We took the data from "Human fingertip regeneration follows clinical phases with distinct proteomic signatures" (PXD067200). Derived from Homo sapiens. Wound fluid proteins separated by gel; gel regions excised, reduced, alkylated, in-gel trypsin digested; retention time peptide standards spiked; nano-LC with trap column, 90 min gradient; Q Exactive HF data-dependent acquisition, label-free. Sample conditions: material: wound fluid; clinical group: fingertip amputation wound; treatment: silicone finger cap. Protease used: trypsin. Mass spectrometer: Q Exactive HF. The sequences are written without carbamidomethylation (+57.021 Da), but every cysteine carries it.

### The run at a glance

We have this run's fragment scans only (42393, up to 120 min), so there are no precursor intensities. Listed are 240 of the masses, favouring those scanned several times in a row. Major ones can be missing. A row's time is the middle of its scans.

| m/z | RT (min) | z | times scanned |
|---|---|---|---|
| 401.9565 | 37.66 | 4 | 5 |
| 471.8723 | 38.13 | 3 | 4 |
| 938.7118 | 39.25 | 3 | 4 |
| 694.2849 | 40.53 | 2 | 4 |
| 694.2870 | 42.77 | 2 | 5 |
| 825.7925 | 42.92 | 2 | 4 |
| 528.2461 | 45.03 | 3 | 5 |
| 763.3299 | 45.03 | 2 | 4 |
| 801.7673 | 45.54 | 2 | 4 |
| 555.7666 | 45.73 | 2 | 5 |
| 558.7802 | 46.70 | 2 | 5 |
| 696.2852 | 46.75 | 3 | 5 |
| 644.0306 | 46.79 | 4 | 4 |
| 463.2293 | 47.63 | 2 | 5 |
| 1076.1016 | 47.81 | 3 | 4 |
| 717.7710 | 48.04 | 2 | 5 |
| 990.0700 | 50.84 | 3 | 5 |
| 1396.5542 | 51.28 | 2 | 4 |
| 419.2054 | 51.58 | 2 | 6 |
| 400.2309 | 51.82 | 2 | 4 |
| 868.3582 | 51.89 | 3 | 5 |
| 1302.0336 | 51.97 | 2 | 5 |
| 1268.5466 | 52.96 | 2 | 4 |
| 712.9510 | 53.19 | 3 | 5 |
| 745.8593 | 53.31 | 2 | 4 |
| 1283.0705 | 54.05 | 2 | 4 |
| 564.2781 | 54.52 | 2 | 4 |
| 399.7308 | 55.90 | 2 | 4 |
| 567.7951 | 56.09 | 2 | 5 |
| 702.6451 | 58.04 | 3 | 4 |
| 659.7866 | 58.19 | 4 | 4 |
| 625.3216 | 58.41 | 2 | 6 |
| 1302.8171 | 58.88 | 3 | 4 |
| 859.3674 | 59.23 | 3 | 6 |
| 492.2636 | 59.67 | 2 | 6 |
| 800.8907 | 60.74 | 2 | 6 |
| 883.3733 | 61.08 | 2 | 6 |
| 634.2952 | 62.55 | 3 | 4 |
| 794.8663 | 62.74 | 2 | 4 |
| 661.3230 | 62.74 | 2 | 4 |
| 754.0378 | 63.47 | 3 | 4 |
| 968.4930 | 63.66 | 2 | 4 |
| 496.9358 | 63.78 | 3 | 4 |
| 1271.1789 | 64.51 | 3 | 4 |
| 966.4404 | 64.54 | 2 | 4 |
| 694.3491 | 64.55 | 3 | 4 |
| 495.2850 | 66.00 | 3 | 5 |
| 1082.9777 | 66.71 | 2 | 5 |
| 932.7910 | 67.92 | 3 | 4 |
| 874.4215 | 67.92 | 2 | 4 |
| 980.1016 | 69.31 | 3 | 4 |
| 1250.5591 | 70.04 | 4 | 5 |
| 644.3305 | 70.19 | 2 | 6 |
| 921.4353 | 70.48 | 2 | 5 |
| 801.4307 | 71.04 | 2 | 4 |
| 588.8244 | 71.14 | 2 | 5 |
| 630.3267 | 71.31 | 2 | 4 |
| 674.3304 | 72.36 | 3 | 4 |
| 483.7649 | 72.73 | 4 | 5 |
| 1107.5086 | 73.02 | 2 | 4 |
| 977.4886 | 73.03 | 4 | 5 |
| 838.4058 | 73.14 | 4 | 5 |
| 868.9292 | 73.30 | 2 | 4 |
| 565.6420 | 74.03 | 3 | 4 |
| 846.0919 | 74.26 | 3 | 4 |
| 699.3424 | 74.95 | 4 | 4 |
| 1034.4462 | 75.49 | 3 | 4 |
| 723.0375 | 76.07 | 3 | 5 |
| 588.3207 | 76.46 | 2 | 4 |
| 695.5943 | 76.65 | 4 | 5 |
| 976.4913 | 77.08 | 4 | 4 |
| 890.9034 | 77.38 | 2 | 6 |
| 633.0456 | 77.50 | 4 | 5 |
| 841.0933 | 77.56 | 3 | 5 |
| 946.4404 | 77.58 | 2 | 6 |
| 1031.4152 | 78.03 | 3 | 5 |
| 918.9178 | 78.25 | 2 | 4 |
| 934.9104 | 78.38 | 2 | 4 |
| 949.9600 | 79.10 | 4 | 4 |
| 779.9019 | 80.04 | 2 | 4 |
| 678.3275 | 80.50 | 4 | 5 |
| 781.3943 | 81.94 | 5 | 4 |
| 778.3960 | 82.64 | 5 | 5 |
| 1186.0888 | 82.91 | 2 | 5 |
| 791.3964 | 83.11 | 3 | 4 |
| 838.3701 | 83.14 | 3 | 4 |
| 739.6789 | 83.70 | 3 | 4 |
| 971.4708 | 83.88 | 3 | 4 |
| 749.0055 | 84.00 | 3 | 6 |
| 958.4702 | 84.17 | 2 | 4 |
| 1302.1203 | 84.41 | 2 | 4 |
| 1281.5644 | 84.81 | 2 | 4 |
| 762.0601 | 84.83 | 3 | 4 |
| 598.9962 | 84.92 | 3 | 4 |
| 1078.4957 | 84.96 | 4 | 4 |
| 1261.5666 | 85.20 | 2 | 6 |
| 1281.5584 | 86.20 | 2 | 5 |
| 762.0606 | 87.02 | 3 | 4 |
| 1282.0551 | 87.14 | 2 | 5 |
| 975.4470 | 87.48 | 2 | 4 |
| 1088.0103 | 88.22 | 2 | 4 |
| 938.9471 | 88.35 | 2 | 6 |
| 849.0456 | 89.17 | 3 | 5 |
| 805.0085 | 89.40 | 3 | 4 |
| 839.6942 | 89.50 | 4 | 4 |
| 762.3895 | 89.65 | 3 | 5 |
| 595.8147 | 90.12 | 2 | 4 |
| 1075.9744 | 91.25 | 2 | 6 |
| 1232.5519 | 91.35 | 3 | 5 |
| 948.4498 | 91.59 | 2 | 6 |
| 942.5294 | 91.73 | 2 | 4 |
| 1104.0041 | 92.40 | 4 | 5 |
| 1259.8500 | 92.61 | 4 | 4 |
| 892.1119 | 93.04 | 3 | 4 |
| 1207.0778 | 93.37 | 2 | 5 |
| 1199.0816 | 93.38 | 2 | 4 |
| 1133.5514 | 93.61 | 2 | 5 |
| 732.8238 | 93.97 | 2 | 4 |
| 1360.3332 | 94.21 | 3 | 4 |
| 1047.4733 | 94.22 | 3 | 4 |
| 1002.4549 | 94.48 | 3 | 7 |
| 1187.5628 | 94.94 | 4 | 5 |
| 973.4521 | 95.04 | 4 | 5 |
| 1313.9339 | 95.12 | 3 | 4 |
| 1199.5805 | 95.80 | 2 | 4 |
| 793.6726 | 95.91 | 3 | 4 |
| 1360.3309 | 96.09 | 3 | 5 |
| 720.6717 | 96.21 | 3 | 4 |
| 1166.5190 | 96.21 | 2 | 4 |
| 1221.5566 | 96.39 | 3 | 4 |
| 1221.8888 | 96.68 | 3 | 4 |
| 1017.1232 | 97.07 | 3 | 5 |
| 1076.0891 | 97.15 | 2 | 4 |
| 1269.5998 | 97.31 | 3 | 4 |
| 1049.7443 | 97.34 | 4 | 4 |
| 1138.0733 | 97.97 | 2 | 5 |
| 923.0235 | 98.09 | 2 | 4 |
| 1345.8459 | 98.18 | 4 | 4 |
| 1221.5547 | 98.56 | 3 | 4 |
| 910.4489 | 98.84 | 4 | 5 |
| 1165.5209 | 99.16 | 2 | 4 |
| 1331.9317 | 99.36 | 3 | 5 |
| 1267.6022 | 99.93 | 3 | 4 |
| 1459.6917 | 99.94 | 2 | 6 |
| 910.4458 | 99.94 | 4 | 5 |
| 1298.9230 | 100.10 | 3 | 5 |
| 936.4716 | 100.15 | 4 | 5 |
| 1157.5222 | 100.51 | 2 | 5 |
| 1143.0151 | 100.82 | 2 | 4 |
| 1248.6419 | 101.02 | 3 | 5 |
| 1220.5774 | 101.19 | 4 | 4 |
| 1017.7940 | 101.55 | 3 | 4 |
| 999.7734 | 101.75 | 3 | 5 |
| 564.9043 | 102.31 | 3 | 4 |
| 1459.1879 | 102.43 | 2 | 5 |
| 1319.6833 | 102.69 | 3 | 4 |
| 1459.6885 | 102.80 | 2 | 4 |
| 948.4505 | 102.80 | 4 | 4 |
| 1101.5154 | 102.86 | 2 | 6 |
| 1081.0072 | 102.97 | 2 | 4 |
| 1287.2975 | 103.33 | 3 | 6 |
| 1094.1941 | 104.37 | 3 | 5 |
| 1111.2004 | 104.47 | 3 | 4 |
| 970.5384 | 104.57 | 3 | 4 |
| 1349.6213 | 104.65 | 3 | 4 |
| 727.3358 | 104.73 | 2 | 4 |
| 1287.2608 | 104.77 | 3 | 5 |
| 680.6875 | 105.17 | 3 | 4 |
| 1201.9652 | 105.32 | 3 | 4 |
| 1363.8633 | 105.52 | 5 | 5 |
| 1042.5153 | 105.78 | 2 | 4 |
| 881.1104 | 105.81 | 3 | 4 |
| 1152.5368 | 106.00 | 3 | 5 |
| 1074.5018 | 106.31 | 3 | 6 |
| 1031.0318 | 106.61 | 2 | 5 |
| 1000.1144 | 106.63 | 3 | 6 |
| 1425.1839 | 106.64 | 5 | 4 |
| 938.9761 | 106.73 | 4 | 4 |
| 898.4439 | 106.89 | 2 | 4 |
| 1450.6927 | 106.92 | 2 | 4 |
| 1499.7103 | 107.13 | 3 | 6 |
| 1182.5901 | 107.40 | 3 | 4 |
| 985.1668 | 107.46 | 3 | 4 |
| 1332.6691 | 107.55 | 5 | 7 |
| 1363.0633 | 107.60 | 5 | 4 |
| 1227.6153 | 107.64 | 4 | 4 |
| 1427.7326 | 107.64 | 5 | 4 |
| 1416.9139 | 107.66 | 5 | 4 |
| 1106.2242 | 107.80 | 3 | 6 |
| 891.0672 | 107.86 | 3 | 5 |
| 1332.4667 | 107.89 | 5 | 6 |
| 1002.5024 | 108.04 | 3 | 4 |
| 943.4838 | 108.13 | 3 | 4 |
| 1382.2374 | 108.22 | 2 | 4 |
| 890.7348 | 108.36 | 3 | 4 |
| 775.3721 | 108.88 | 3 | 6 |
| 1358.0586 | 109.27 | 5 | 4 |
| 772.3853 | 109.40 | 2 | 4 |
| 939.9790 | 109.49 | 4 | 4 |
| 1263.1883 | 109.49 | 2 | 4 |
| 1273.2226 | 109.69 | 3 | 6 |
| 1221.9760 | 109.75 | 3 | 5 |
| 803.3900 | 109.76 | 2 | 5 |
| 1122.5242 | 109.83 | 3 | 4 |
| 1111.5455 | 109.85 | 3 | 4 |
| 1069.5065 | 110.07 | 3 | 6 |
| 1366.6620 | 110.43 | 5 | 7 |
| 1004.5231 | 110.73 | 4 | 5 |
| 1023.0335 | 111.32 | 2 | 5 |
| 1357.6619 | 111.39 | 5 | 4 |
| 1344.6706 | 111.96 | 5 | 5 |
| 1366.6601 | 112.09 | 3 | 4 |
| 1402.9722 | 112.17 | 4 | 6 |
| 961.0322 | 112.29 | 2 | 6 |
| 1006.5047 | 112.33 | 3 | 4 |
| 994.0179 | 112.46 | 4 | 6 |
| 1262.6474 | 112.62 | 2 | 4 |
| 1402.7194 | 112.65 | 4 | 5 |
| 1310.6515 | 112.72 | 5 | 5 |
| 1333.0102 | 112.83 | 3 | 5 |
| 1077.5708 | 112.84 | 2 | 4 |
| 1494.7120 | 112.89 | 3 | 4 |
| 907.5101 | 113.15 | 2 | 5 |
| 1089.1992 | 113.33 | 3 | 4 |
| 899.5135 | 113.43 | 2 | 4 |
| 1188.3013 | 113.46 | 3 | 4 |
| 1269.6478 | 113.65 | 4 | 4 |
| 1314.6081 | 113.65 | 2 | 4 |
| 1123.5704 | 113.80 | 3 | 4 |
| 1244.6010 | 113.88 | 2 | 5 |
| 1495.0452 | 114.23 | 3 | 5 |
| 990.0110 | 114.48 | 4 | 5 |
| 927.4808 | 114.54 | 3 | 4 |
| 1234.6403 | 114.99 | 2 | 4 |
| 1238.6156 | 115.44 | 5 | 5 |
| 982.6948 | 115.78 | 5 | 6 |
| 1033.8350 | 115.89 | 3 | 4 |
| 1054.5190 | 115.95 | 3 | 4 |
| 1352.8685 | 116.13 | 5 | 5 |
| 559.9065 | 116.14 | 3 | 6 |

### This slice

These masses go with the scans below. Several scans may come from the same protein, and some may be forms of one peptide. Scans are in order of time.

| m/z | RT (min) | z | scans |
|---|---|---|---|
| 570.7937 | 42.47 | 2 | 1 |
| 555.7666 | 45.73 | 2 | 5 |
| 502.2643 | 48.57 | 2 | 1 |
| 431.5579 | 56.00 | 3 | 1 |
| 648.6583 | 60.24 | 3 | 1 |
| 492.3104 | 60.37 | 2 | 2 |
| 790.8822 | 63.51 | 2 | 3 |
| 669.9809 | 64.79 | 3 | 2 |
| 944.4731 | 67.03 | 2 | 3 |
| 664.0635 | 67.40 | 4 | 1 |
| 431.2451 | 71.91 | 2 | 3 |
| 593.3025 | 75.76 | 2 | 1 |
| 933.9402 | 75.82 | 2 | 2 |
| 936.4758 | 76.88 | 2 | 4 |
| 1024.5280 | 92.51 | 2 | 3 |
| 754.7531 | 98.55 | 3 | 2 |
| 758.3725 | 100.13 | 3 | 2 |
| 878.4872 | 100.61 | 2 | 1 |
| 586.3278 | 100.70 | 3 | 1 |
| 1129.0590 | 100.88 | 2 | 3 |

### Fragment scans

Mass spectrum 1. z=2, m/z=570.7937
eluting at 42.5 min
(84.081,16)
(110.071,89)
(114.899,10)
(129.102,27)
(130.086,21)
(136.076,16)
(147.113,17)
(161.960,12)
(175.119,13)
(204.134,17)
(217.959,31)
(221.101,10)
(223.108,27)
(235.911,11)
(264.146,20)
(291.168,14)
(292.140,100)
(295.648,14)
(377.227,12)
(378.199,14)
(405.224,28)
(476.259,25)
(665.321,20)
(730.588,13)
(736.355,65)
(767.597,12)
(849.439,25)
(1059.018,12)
Peak assignments:
mz,ion
292.14,b3
110.07,Imm-H
736.36,y7
405.22,b4
129.10,y1-H2O
476.26,b5
849.44,y8
130.09,y1-NH3
264.15,a3
665.32,y6
204.13,y2
147.11,y1
84.08,Imm-K-NH3
378.20,y4
291.17,y3
377.23,a4
Call: [+26.0157]-AGHIAWTSSGK
Confidence: good, 90%
Lower-ranked matches: nothing close
From: Apolipoprotein B-100 (APOB, P04114)

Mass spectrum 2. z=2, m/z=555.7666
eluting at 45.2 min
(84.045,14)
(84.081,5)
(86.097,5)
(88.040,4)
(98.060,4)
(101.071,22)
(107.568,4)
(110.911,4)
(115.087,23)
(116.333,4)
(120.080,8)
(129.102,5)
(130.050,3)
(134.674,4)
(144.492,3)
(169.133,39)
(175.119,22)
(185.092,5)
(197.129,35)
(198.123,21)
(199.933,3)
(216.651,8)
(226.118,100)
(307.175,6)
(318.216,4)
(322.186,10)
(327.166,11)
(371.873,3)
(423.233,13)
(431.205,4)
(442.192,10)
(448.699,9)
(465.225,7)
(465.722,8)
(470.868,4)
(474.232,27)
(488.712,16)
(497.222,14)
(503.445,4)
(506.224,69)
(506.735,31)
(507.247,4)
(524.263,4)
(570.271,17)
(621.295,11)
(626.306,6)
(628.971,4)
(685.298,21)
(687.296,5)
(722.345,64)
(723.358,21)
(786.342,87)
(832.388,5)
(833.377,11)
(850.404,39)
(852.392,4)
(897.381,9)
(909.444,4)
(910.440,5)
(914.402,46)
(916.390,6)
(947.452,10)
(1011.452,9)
Peak assignments:
mz,ion
226.12,internal PQ
786.34,y6
722.35,y6-CH4SO
914.40,y7
850.40,y7-CH4SO
169.13,a2
197.13,b2
101.07,Imm-Q
175.12,y1
198.12,internal PQ-CO
685.30,y5
570.27,y4
497.22,y8-H2O 2+
84.05,Imm-Q-NH3
423.23,y3
327.17,internal PQT
621.30,y5-CH4SO
442.19,internal PQTD
947.45,y8-CH4SO
322.19,y2
448.70,y7-H2O 2+
1011.45,y8
897.38,y7-NH3
120.08,Imm-F
307.18,b3-H2O
88.04,Imm-D
Call: VPQTDM[+15.9949]TFR
Confidence: firm, 99%
Lower-ranked matches: nothing close
From: Apolipoprotein B-100 (APOB, P04114)

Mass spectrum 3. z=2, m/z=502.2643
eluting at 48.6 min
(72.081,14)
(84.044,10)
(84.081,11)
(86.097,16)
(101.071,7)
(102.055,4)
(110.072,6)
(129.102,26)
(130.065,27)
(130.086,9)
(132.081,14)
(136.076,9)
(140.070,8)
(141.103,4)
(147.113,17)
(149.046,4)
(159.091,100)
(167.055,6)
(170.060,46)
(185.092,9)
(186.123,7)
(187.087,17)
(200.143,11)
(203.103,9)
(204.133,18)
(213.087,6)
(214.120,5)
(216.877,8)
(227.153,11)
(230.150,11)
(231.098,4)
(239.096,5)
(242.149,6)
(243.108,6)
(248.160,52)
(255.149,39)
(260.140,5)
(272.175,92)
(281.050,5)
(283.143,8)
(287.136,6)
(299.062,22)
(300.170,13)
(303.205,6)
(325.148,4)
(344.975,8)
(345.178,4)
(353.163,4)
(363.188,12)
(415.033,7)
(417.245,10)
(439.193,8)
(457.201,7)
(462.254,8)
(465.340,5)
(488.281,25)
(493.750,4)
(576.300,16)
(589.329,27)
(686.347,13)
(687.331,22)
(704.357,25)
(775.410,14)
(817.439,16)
Peak assignments:
mz,ion
159.09,Imm-W
272.18,a2
248.16,y2
129.10,y1-H2O
704.36,y6
687.33,y6-NH3
147.11,y1
817.44,y7
576.30,y5
86.10,Imm-L/I
72.08,Imm-V
686.35,y6-H2O
300.17,b2
363.19,y3
84.08,Imm-K-NH3
230.15,y2-H2O
84.04,Imm-Q-NH3
130.09,y1-NH3
462.25,y4
101.07,Imm-Q
457.20,internal QNVD
186.12,internal NV-CO
243.11,internal QN
242.15,internal IQ
214.12,internal NV
493.75,precursor-NH3 2+
345.18,y3-H2O
Call: WIQNVDTK
Confidence: firm, 99%
Lower-ranked matches: nothing close
From: Apolipoprotein B-100 (APOB, P04114)

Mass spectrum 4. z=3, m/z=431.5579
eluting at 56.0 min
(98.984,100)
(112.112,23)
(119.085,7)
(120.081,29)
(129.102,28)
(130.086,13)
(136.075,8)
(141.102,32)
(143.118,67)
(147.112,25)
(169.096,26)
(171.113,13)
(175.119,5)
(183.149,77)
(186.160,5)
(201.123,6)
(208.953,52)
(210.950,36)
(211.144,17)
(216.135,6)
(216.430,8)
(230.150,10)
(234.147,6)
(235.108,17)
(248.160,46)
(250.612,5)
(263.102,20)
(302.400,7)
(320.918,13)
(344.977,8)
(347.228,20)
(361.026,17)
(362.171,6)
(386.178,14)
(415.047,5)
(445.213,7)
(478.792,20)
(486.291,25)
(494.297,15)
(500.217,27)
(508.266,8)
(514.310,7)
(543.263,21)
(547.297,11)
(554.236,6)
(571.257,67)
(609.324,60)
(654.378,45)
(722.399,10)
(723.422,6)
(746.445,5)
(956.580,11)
Peak assignments:
mz,ion
571.26,b5
609.32,y5
248.16,y2
120.08,Imm-F
129.10,y1-H2O
500.22,b4
147.11,y1
543.26,a5
347.23,y3
494.30,y4
386.18,b3
130.09,y1-NH3
722.40,y6
230.15,y2-H2O
362.17,internal DFV
554.24,b5-NH3
250.61,b4 2+
Call: NRN[+0.9840]NALDFVTK
Confidence: tentative, 55%
Lower-ranked matches: N[+0.9840]RNNALDFVTK, speculative, 35%
The doubt is over which residue is modified.
From: Apolipoprotein B-100 (APOB, P04114)

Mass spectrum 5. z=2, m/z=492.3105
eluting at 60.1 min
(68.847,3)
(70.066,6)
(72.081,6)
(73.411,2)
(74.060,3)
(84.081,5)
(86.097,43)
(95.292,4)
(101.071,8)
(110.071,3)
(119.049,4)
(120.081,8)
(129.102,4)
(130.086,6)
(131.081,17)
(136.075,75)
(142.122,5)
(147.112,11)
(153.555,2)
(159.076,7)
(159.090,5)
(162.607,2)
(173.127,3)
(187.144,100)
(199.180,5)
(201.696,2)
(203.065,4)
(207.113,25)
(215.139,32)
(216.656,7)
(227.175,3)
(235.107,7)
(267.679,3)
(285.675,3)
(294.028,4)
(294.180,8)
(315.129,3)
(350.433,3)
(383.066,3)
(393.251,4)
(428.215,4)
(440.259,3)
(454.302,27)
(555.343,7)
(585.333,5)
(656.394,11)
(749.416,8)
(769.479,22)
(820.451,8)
Peak assignments:
mz,ion
187.14,a2
86.10,Imm-L/I
215.14,b2
454.30,y4
769.48,y7
147.11,y1
656.39,y6
555.34,y5
70.07,Imm-P
130.09,y1-NH3
84.08,Imm-K-NH3
199.18,internal II-CO
129.10,y1-H2O
227.18,internal II
74.06,a1
Call: TIITTPPLK
Confidence: firm, 99%
Lower-ranked matches: nothing close
From: Apolipoprotein B-100 (APOB, P04114)

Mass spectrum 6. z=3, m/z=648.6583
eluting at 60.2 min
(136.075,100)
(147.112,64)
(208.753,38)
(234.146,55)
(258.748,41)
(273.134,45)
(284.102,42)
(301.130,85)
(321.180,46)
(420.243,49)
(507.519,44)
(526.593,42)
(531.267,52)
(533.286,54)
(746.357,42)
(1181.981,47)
Peak assignments:
mz,ion
136.08,Imm-Y
301.13,b2
147.11,y1
234.15,y2
531.27,y5-H2O
420.24,y4
321.18,y3
273.13,a2
Call: YHWEHTGLTLREVSSK as its M+1 isotope
Confidence: fair, 65%
Lower-ranked matches: nothing close
From: Apolipoprotein B-100 (APOB, P04114), if the peptide is right

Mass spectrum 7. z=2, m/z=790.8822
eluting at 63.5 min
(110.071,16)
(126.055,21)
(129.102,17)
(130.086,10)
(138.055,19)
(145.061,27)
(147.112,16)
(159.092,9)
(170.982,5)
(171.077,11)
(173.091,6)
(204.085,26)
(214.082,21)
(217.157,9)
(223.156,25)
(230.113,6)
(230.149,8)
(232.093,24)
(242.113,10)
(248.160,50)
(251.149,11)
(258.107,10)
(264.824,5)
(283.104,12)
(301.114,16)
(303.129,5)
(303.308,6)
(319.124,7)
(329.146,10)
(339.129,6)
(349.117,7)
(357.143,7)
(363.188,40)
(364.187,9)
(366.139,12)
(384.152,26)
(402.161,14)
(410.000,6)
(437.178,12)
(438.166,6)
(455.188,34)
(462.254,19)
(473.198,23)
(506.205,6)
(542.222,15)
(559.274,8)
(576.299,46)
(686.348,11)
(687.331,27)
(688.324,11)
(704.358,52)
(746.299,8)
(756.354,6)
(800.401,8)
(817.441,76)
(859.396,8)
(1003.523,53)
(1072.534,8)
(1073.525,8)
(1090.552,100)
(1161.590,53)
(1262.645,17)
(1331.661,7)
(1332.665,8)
Compared with scan 3, this peptide measures about 577.24 Da heavier. Shared peaks include that scan's y1, y2, y3, y4, y5, y6 and y7.
Peak assignments:
mz,ion
1090.55,y9
817.44,y7
1003.52,y8
1161.59,y10
704.36,y6
248.16,y2
576.30,y5
363.19,y3
687.33,y6-NH3
145.06,b2
232.09,b3
473.20,b6-H2O
214.08,b3-H2O
462.25,y4
129.10,y1-H2O
1262.65,y11
301.11,b4-H2O
147.11,y1
402.16,b5-H2O
686.35,y6-H2O
130.09,y1-NH3
329.15,internal NVD
159.09,Imm-W
1073.53,y9-NH3
859.40,b9-H2O
1332.67,y12-H2O 13C
559.27,y5-NH3
1072.53,y9-H2O
230.15,y2-H2O
319.12,b4
1331.66,y12-H2O
173.09,internal TA
Call: SGSSTASWIQNVDTK
Confidence: firm, 99%
Lower-ranked matches: nothing close
From: Apolipoprotein B-100 (APOB, P04114)

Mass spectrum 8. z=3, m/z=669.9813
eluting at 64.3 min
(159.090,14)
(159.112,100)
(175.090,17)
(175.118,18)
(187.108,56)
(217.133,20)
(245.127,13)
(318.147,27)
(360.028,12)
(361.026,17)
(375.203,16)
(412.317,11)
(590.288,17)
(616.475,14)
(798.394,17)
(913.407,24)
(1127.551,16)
Peak assignments:
mz,ion
159.11,a2
187.11,b2
318.15,b3
913.41,y9
590.29,y6
798.39,y8
375.20,y4
1127.55,y11
245.13,y5 2+
Call: SVMAPFTM[+15.9949]TIDAHTNGNGK
Confidence: fair, 80%
Lower-ranked matches: SVM[+15.9949]APFTMTIDAHTNGNGK, speculative, 10%
The doubt is over which residue is modified.
From: Apolipoprotein B-100 (APOB, P04114)

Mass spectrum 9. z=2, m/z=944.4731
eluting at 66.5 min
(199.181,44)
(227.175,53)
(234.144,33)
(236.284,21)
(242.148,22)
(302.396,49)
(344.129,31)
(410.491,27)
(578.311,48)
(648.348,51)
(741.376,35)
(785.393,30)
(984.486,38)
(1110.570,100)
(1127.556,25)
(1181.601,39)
Peak assignments:
mz,ion
227.18,b2
578.31,y6
199.18,a2
984.49,y10
741.38,y7
234.14,y2
Call: LLLQM[+15.9949]DSSATAYGSTVSK
Confidence: good, 90%
Lower-ranked matches: nothing close
From: Apolipoprotein B-100 (APOB, P04114)

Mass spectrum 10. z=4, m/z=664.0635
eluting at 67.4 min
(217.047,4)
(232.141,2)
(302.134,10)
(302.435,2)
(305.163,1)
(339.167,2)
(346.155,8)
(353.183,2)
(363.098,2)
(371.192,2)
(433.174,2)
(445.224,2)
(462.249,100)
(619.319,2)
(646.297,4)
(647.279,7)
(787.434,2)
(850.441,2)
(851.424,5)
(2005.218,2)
Peak assignments:
mz,ion
462.25,y4
302.13,b6 2+
346.16,y3-NH3
445.22,y4-NH3
232.14,y2
Call: ASSKNDLQSPTEHISDYGFGGVMGR
Confidence: tentative, 60%
Lower-ranked matches: nothing close
From: SLIT-ROBO Rho GTPase-activating protein 3 (SRGAP3, O43295), if the peptide is right

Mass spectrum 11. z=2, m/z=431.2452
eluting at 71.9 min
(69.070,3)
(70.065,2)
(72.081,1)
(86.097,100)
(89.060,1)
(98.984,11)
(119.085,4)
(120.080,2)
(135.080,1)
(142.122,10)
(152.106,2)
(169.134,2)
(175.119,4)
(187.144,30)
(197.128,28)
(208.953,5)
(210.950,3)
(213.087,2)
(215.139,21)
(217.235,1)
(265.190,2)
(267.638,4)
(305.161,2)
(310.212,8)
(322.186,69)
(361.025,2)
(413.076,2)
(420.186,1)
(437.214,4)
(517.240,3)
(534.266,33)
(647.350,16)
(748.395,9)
Peak assignments:
mz,ion
86.10,Imm-L/I
322.19,y2
534.27,y4
187.14,a2
197.13,b2-H2O
215.14,b2
647.35,y5
748.40,y6
310.21,b3-H2O
267.64,y4 2+
175.12,y1
437.21,y3
517.24,y4-NH3
70.07,Imm-P
305.16,y2-NH3
213.09,internal PD
120.08,Imm-F
420.19,y3-NH3
Call: ITLPDFR
Confidence: firm, 99%
Lower-ranked matches: nothing close
From: Apolipoprotein B-100 (APOB, P04114)

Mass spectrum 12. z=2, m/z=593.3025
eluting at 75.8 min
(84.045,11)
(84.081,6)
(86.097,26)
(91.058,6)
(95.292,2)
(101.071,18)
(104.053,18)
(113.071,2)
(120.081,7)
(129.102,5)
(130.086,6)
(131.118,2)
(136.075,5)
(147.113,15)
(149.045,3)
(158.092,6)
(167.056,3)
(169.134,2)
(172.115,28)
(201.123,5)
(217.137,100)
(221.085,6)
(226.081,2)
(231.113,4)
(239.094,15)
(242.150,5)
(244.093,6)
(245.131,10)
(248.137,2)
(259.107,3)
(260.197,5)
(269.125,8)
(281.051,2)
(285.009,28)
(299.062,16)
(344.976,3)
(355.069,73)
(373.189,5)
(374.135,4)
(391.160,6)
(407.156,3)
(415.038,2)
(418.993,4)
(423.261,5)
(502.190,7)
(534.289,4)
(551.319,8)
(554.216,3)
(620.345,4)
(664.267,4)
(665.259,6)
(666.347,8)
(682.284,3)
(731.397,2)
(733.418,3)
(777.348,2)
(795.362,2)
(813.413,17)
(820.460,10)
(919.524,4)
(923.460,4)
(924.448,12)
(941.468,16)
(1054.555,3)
Peak assignments:
mz,ion
217.14,a2
86.10,Imm-L/I
101.07,Imm-Q
104.05,Imm-M
813.41,y6
941.47,y7
147.11,y1
924.45,y7-NH3
84.05,Imm-Q-NH3
245.13,b2
666.35,y5
551.32,y4
120.08,Imm-F
84.08,Imm-K-NH3
130.09,y1-NH3
391.16,internal QFD
244.09,internal DQ
373.19,b3
260.20,y2
242.15,internal IQ
136.08,Imm-Y
129.10,y1-H2O
423.26,y3
923.46,y7-H2O
534.29,y4-NH3
407.16,internal DQY
1054.56,y8
Call: MIQFDQYIK
Confidence: firm, 99%
Lower-ranked matches: nothing close
From: Apolipoprotein B-100 (APOB, P04114)

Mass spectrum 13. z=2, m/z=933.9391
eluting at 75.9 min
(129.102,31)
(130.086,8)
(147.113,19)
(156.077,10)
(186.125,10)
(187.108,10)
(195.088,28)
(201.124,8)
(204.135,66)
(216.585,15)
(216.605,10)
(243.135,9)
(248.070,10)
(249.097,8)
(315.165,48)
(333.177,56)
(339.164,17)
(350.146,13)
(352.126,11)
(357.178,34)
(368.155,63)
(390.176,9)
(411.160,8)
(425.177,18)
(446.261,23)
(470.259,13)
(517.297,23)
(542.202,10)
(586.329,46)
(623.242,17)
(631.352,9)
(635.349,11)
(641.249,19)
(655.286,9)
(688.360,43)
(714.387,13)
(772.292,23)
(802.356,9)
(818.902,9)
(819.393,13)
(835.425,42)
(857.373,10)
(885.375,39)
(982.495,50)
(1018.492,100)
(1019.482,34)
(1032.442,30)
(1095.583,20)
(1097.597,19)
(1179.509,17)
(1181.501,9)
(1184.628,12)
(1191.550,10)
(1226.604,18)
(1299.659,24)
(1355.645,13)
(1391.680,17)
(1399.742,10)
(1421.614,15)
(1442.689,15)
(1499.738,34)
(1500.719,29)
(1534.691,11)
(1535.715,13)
Peak assignments:
mz,ion
204.14,y2
368.16,b3
333.18,y3
982.50,y9
315.17,y3-H2O
688.36,y7
835.43,y8
885.38,b8
1499.74,y14
129.10,y1-H2O
1032.44,b9
195.09,internal HG
517.30,y5
446.26,y4
772.29,b7
1095.58,y10
147.11,y1
641.25,b6
1226.60,y11
425.18,b4
1179.51,b10
623.24,b6-H2O
1442.69,y13
1421.61,b13
1355.65,y12
350.15,b3-H2O
1534.69,b14
187.11,y2-NH3
186.13,y2-H2O
818.90,y15 2+
243.14,internal IE
390.18,internal FGNA
411.16,internal EHGS
130.09,y1-NH3
Call: TEHGSEMLFFGNAIEGK
Confidence: firm, 99%
Lower-ranked matches: nothing close
From: Apolipoprotein B-100 (APOB, P04114)

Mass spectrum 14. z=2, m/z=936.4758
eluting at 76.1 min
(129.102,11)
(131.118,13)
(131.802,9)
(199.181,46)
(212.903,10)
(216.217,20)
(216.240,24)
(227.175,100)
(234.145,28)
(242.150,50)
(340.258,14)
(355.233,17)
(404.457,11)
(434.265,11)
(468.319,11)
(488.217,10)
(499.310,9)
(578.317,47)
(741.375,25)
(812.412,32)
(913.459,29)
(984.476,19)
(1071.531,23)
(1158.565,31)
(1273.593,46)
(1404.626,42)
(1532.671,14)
Relative to scan 9, the neutral mass is about 15.99 Da lighter. The peaks in common include that scan's b2, y2, y6 and y7.
Peak assignments:
mz,ion
227.18,b2
242.15,internal LQ
578.32,y6
1273.59,y13
199.18,a2
1404.63,y14
812.41,y8
1158.57,y12
913.46,y9
234.15,y2
741.38,y7
1071.53,y11
355.23,internal LLQ
1532.67,y15
340.26,b3
434.27,y4
129.10,y1-H2O
468.32,b4
488.22,internal LQMD
Call: LLLQMDSSATAYGSTVSK
Confidence: firm, 99%
Lower-ranked matches: nothing close
From: Apolipoprotein B-100 (APOB, P04114)

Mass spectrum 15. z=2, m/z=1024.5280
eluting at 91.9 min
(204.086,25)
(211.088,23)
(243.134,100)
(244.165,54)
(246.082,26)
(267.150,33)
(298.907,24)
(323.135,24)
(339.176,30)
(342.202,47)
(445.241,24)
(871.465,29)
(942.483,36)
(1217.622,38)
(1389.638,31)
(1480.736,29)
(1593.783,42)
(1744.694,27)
Peak assignments:
mz,ion
243.13,b2
244.17,y2
342.20,b3
1593.78,y14
1217.62,y11
871.47,y8
445.24,y4
Call: LEVLNFDFQANAQLSNPK
Confidence: good, 90%
Lower-ranked matches: nothing close
From: Apolipoprotein B-100 (APOB, P04114)

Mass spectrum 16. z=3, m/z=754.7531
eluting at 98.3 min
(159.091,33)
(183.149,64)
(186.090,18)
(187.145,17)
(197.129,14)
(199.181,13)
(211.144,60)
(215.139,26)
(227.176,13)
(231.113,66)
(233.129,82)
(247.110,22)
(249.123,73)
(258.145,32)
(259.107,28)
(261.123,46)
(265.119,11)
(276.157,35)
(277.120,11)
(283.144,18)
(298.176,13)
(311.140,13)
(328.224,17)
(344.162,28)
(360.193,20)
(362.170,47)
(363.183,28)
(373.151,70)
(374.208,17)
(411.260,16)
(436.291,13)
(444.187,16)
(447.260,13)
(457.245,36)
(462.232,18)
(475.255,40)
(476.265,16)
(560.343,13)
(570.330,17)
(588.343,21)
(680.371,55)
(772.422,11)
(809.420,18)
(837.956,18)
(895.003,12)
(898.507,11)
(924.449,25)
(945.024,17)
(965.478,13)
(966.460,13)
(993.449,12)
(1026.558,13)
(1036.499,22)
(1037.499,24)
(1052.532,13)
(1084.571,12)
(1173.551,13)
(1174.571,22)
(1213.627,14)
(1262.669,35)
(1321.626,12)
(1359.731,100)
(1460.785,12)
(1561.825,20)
Peak assignments:
mz,ion
1359.73,y11
233.13,internal PY-CO
183.15,a2
211.14,b2
680.37,y11 2+
362.17,internal PYT
261.12,internal PY
475.26,b4
457.25,b4-H2O
276.16,y2
1262.67,y10
159.09,Imm-W
258.15,y2-H2O
344.16,internal PYT-H2O
215.14,internal TI
924.45,y7
588.34,b5
1561.83,y13
837.96,y14 2+
809.42,y6
462.23,y3
328.22,internal TII
187.15,internal TI-CO
374.21,b3
945.02,y16 2+
570.33,b5-H2O
197.13,internal TI-H2O
1052.53,y8
1026.56,y17 2+
447.26,a4
436.29,internal PPLK
560.34,a5
227.18,internal II
199.18,internal II-CO
1460.79,y12
265.12,internal YT
772.42,y13-H2O 2+
Call: LPYTIITTPPLKDFSLWEK
Confidence: firm, 99%
Lower-ranked matches: nothing close
From: Apolipoprotein B-100 (APOB, P04114)

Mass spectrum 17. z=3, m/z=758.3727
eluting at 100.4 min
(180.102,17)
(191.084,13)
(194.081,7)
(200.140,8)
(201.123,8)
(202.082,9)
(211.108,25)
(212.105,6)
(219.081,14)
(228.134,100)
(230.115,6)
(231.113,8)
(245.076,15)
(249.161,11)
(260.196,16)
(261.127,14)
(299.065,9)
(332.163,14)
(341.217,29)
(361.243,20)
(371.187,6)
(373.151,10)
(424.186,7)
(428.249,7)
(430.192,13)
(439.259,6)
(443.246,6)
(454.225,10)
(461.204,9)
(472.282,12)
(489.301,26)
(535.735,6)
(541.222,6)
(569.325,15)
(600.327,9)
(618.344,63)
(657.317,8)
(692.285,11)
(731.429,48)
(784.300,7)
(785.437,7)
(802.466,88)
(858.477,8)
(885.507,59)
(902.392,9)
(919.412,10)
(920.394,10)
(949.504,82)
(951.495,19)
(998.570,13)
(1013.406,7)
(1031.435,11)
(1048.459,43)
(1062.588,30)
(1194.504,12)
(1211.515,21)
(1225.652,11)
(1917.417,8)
Peak assignments:
mz,ion
228.13,b2
802.47,y7
949.50,y8
618.34,y5
885.51,y8-CH4SO
731.43,y6
1048.46,b9
1062.59,y9
341.22,b3
489.30,y4
211.11,b2-NH3
1211.52,b10
361.24,y3
260.20,y2
245.08,internal DE
219.08,internal M[+15.9949]A
261.13,internal IM[+15.9949]
332.16,internal IM[+15.9949]A
191.08,internal M[+15.9949]A-CO
430.19,internal LSND
1194.50,b10-NH3
472.28,y4-NH3
1031.44,b9-NH3
1225.65,y10
919.41,b8
461.20,internal M[+15.9949]AIE
600.33,y5-H2O
202.08,internal SN
902.39,b8-NH3
201.12,internal LS
657.32,b6
200.14,a2
428.25,b4
424.19,internal YIM[+15.9949]
785.44,y7-NH3
212.11,internal QT-H2O
230.12,internal QT
Call: VQLSNDFDEYIM[+15.9949]AIEQTIK
Confidence: firm, 99%
Lower-ranked matches: nothing close
From: Complement C3 (C3, P01024)

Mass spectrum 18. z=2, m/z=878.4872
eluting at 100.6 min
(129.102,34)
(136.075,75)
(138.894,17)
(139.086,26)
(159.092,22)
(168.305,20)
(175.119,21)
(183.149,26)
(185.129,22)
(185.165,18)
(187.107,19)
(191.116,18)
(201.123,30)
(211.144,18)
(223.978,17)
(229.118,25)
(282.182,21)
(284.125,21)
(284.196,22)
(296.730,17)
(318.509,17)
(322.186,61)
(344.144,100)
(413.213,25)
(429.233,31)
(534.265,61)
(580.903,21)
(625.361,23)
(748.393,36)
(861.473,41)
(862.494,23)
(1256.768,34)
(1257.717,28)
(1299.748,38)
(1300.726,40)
Peak assignments:
mz,ion
344.14,b3
534.27,y4
322.19,y2
861.47,y7
748.39,y6
201.12,a2
229.12,b2
175.12,y1
282.18,internal PLA
Call: VEDIPLARITLPDFR as its M+1 isotope
Confidence: good, 90%
Lower-ranked matches: nothing close
From: Apolipoprotein B-100 (APOB, P04114)

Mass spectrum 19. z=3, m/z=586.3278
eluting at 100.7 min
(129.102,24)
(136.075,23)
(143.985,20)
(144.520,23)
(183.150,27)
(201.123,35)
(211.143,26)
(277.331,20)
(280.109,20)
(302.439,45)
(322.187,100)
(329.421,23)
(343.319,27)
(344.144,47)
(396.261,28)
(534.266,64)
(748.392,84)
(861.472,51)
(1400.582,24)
Peak assignments:
mz,ion
322.19,y2
748.39,y6
534.27,y4
861.47,y7
344.14,b3
201.12,a2
183.15,internal IP-CO
211.14,internal IP
Call: VEDIPLARITLPDFR as its M+2 isotope
Confidence: fair, 70%
Lower-ranked matches: nothing close
From: Apolipoprotein B-100 (APOB, P04114), if the peptide is right

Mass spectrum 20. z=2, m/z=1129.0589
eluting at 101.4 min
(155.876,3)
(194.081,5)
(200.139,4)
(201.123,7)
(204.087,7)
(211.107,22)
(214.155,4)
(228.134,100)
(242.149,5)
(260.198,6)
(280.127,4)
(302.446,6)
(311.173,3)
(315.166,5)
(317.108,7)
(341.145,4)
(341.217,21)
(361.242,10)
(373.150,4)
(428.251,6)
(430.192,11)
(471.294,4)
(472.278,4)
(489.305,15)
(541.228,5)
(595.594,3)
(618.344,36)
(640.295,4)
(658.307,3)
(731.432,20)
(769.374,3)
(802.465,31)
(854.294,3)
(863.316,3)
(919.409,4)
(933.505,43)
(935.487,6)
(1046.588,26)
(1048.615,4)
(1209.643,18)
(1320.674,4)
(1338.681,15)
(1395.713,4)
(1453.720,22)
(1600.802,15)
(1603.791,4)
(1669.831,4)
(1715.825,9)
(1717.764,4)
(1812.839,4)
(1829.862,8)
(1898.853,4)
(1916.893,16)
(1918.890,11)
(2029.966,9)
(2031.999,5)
Against scan 17, this peptide measures about 15.99 Da lighter. Shared peaks include that scan's b4, b8, y2, y3, y4, y5, y6 and y7. Moved by the same mass: that scan's y8 to 933.51, y9 to 1046.59, y10 to 1209.64.
Peak assignments:
mz,ion
228.13,b2
933.51,y8
618.34,y5
802.47,y7
1046.59,y9
211.11,b2-NH3
1453.72,y12
341.22,b3
731.43,y6
1209.64,y10
1916.89,y16
1600.80,y13
489.31,y4
1338.68,y11
430.19,internal LSND
361.24,y3
2029.97,y17
1715.83,y14
1829.86,y15
201.12,internal LS
317.11,internal SND
260.20,y2
428.25,b4
242.15,internal QL
315.17,internal LSN
1320.67,y11-H2O
1898.85,y16-H2O
640.30,b6-NH3
200.14,a2
471.29,y4-H2O
1812.84,y15-NH3
214.16,internal QL-CO
472.28,y4-NH3
919.41,b8
Call: VQLSNDFDEYIMAIEQTIK
Confidence: firm, 99%
Lower-ranked matches: nothing close
From: Complement C3 (C3, P01024)

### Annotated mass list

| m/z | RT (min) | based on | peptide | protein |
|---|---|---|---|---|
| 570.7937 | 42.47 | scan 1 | [+26.0157]-AGHIAWTSSGK | APOB |
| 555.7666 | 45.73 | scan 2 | VPQTDM[+15.9949]TFR | APOB |
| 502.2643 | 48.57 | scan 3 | WIQNVDTK | APOB |
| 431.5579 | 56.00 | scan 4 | NRN[+0.9840]NALDFVTK (site uncertain) | APOB |
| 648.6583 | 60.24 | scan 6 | YHWEHTGLTLREVSSK as its M+1 isotope (uncertain) | APOB, if the peptide is right |
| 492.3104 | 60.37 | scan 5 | TIITTPPLK | APOB |
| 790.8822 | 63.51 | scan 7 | SGSSTASWIQNVDTK | APOB |
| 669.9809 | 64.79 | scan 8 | SVMAPFTM[+15.9949]TIDAHTNGNGK (site uncertain) | APOB |
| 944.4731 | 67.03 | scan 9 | LLLQM[+15.9949]DSSATAYGSTVSK | APOB |
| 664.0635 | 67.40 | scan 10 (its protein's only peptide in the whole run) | ASSKNDLQSPTEHISDYGFGGVMGR (uncertain) | SRGAP3, if the peptide is right (rests on one peptide) |
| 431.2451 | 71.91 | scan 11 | ITLPDFR | APOB |
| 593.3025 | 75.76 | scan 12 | MIQFDQYIK | APOB |
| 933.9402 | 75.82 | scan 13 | TEHGSEMLFFGNAIEGK | APOB |
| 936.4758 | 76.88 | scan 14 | LLLQMDSSATAYGSTVSK | APOB |
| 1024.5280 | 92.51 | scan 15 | LEVLNFDFQANAQLSNPK | APOB |
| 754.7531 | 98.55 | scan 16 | LPYTIITTPPLKDFSLWEK | APOB |
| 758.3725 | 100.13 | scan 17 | VQLSNDFDEYIM[+15.9949]AIEQTIK | C3 |
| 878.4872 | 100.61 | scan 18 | VEDIPLARITLPDFR as its M+1 isotope | APOB |
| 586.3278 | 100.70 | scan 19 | VEDIPLARITLPDFR as its M+2 isotope (uncertain) | APOB, if the peptide is right |
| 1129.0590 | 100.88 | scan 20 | VQLSNDFDEYIMAIEQTIK | C3 |

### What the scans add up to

- Scans 1, 2, 3, 4, 5, 7, 8, 9, 11, 12, 13, 14, 15, 16 and 18: 14 peptides of Apolipoprotein B-100 (APOB, P04114). These scans cover residues 1146-1163, 1216-1224, 1898-1916, 2178-2186, 2241-2255, 2698-2712, 2801-2818, 2837-2853, 2916-2926, 3137-3155 and 3211-3221 of its 4563 residues. Scans 6 and 19 may belong here too.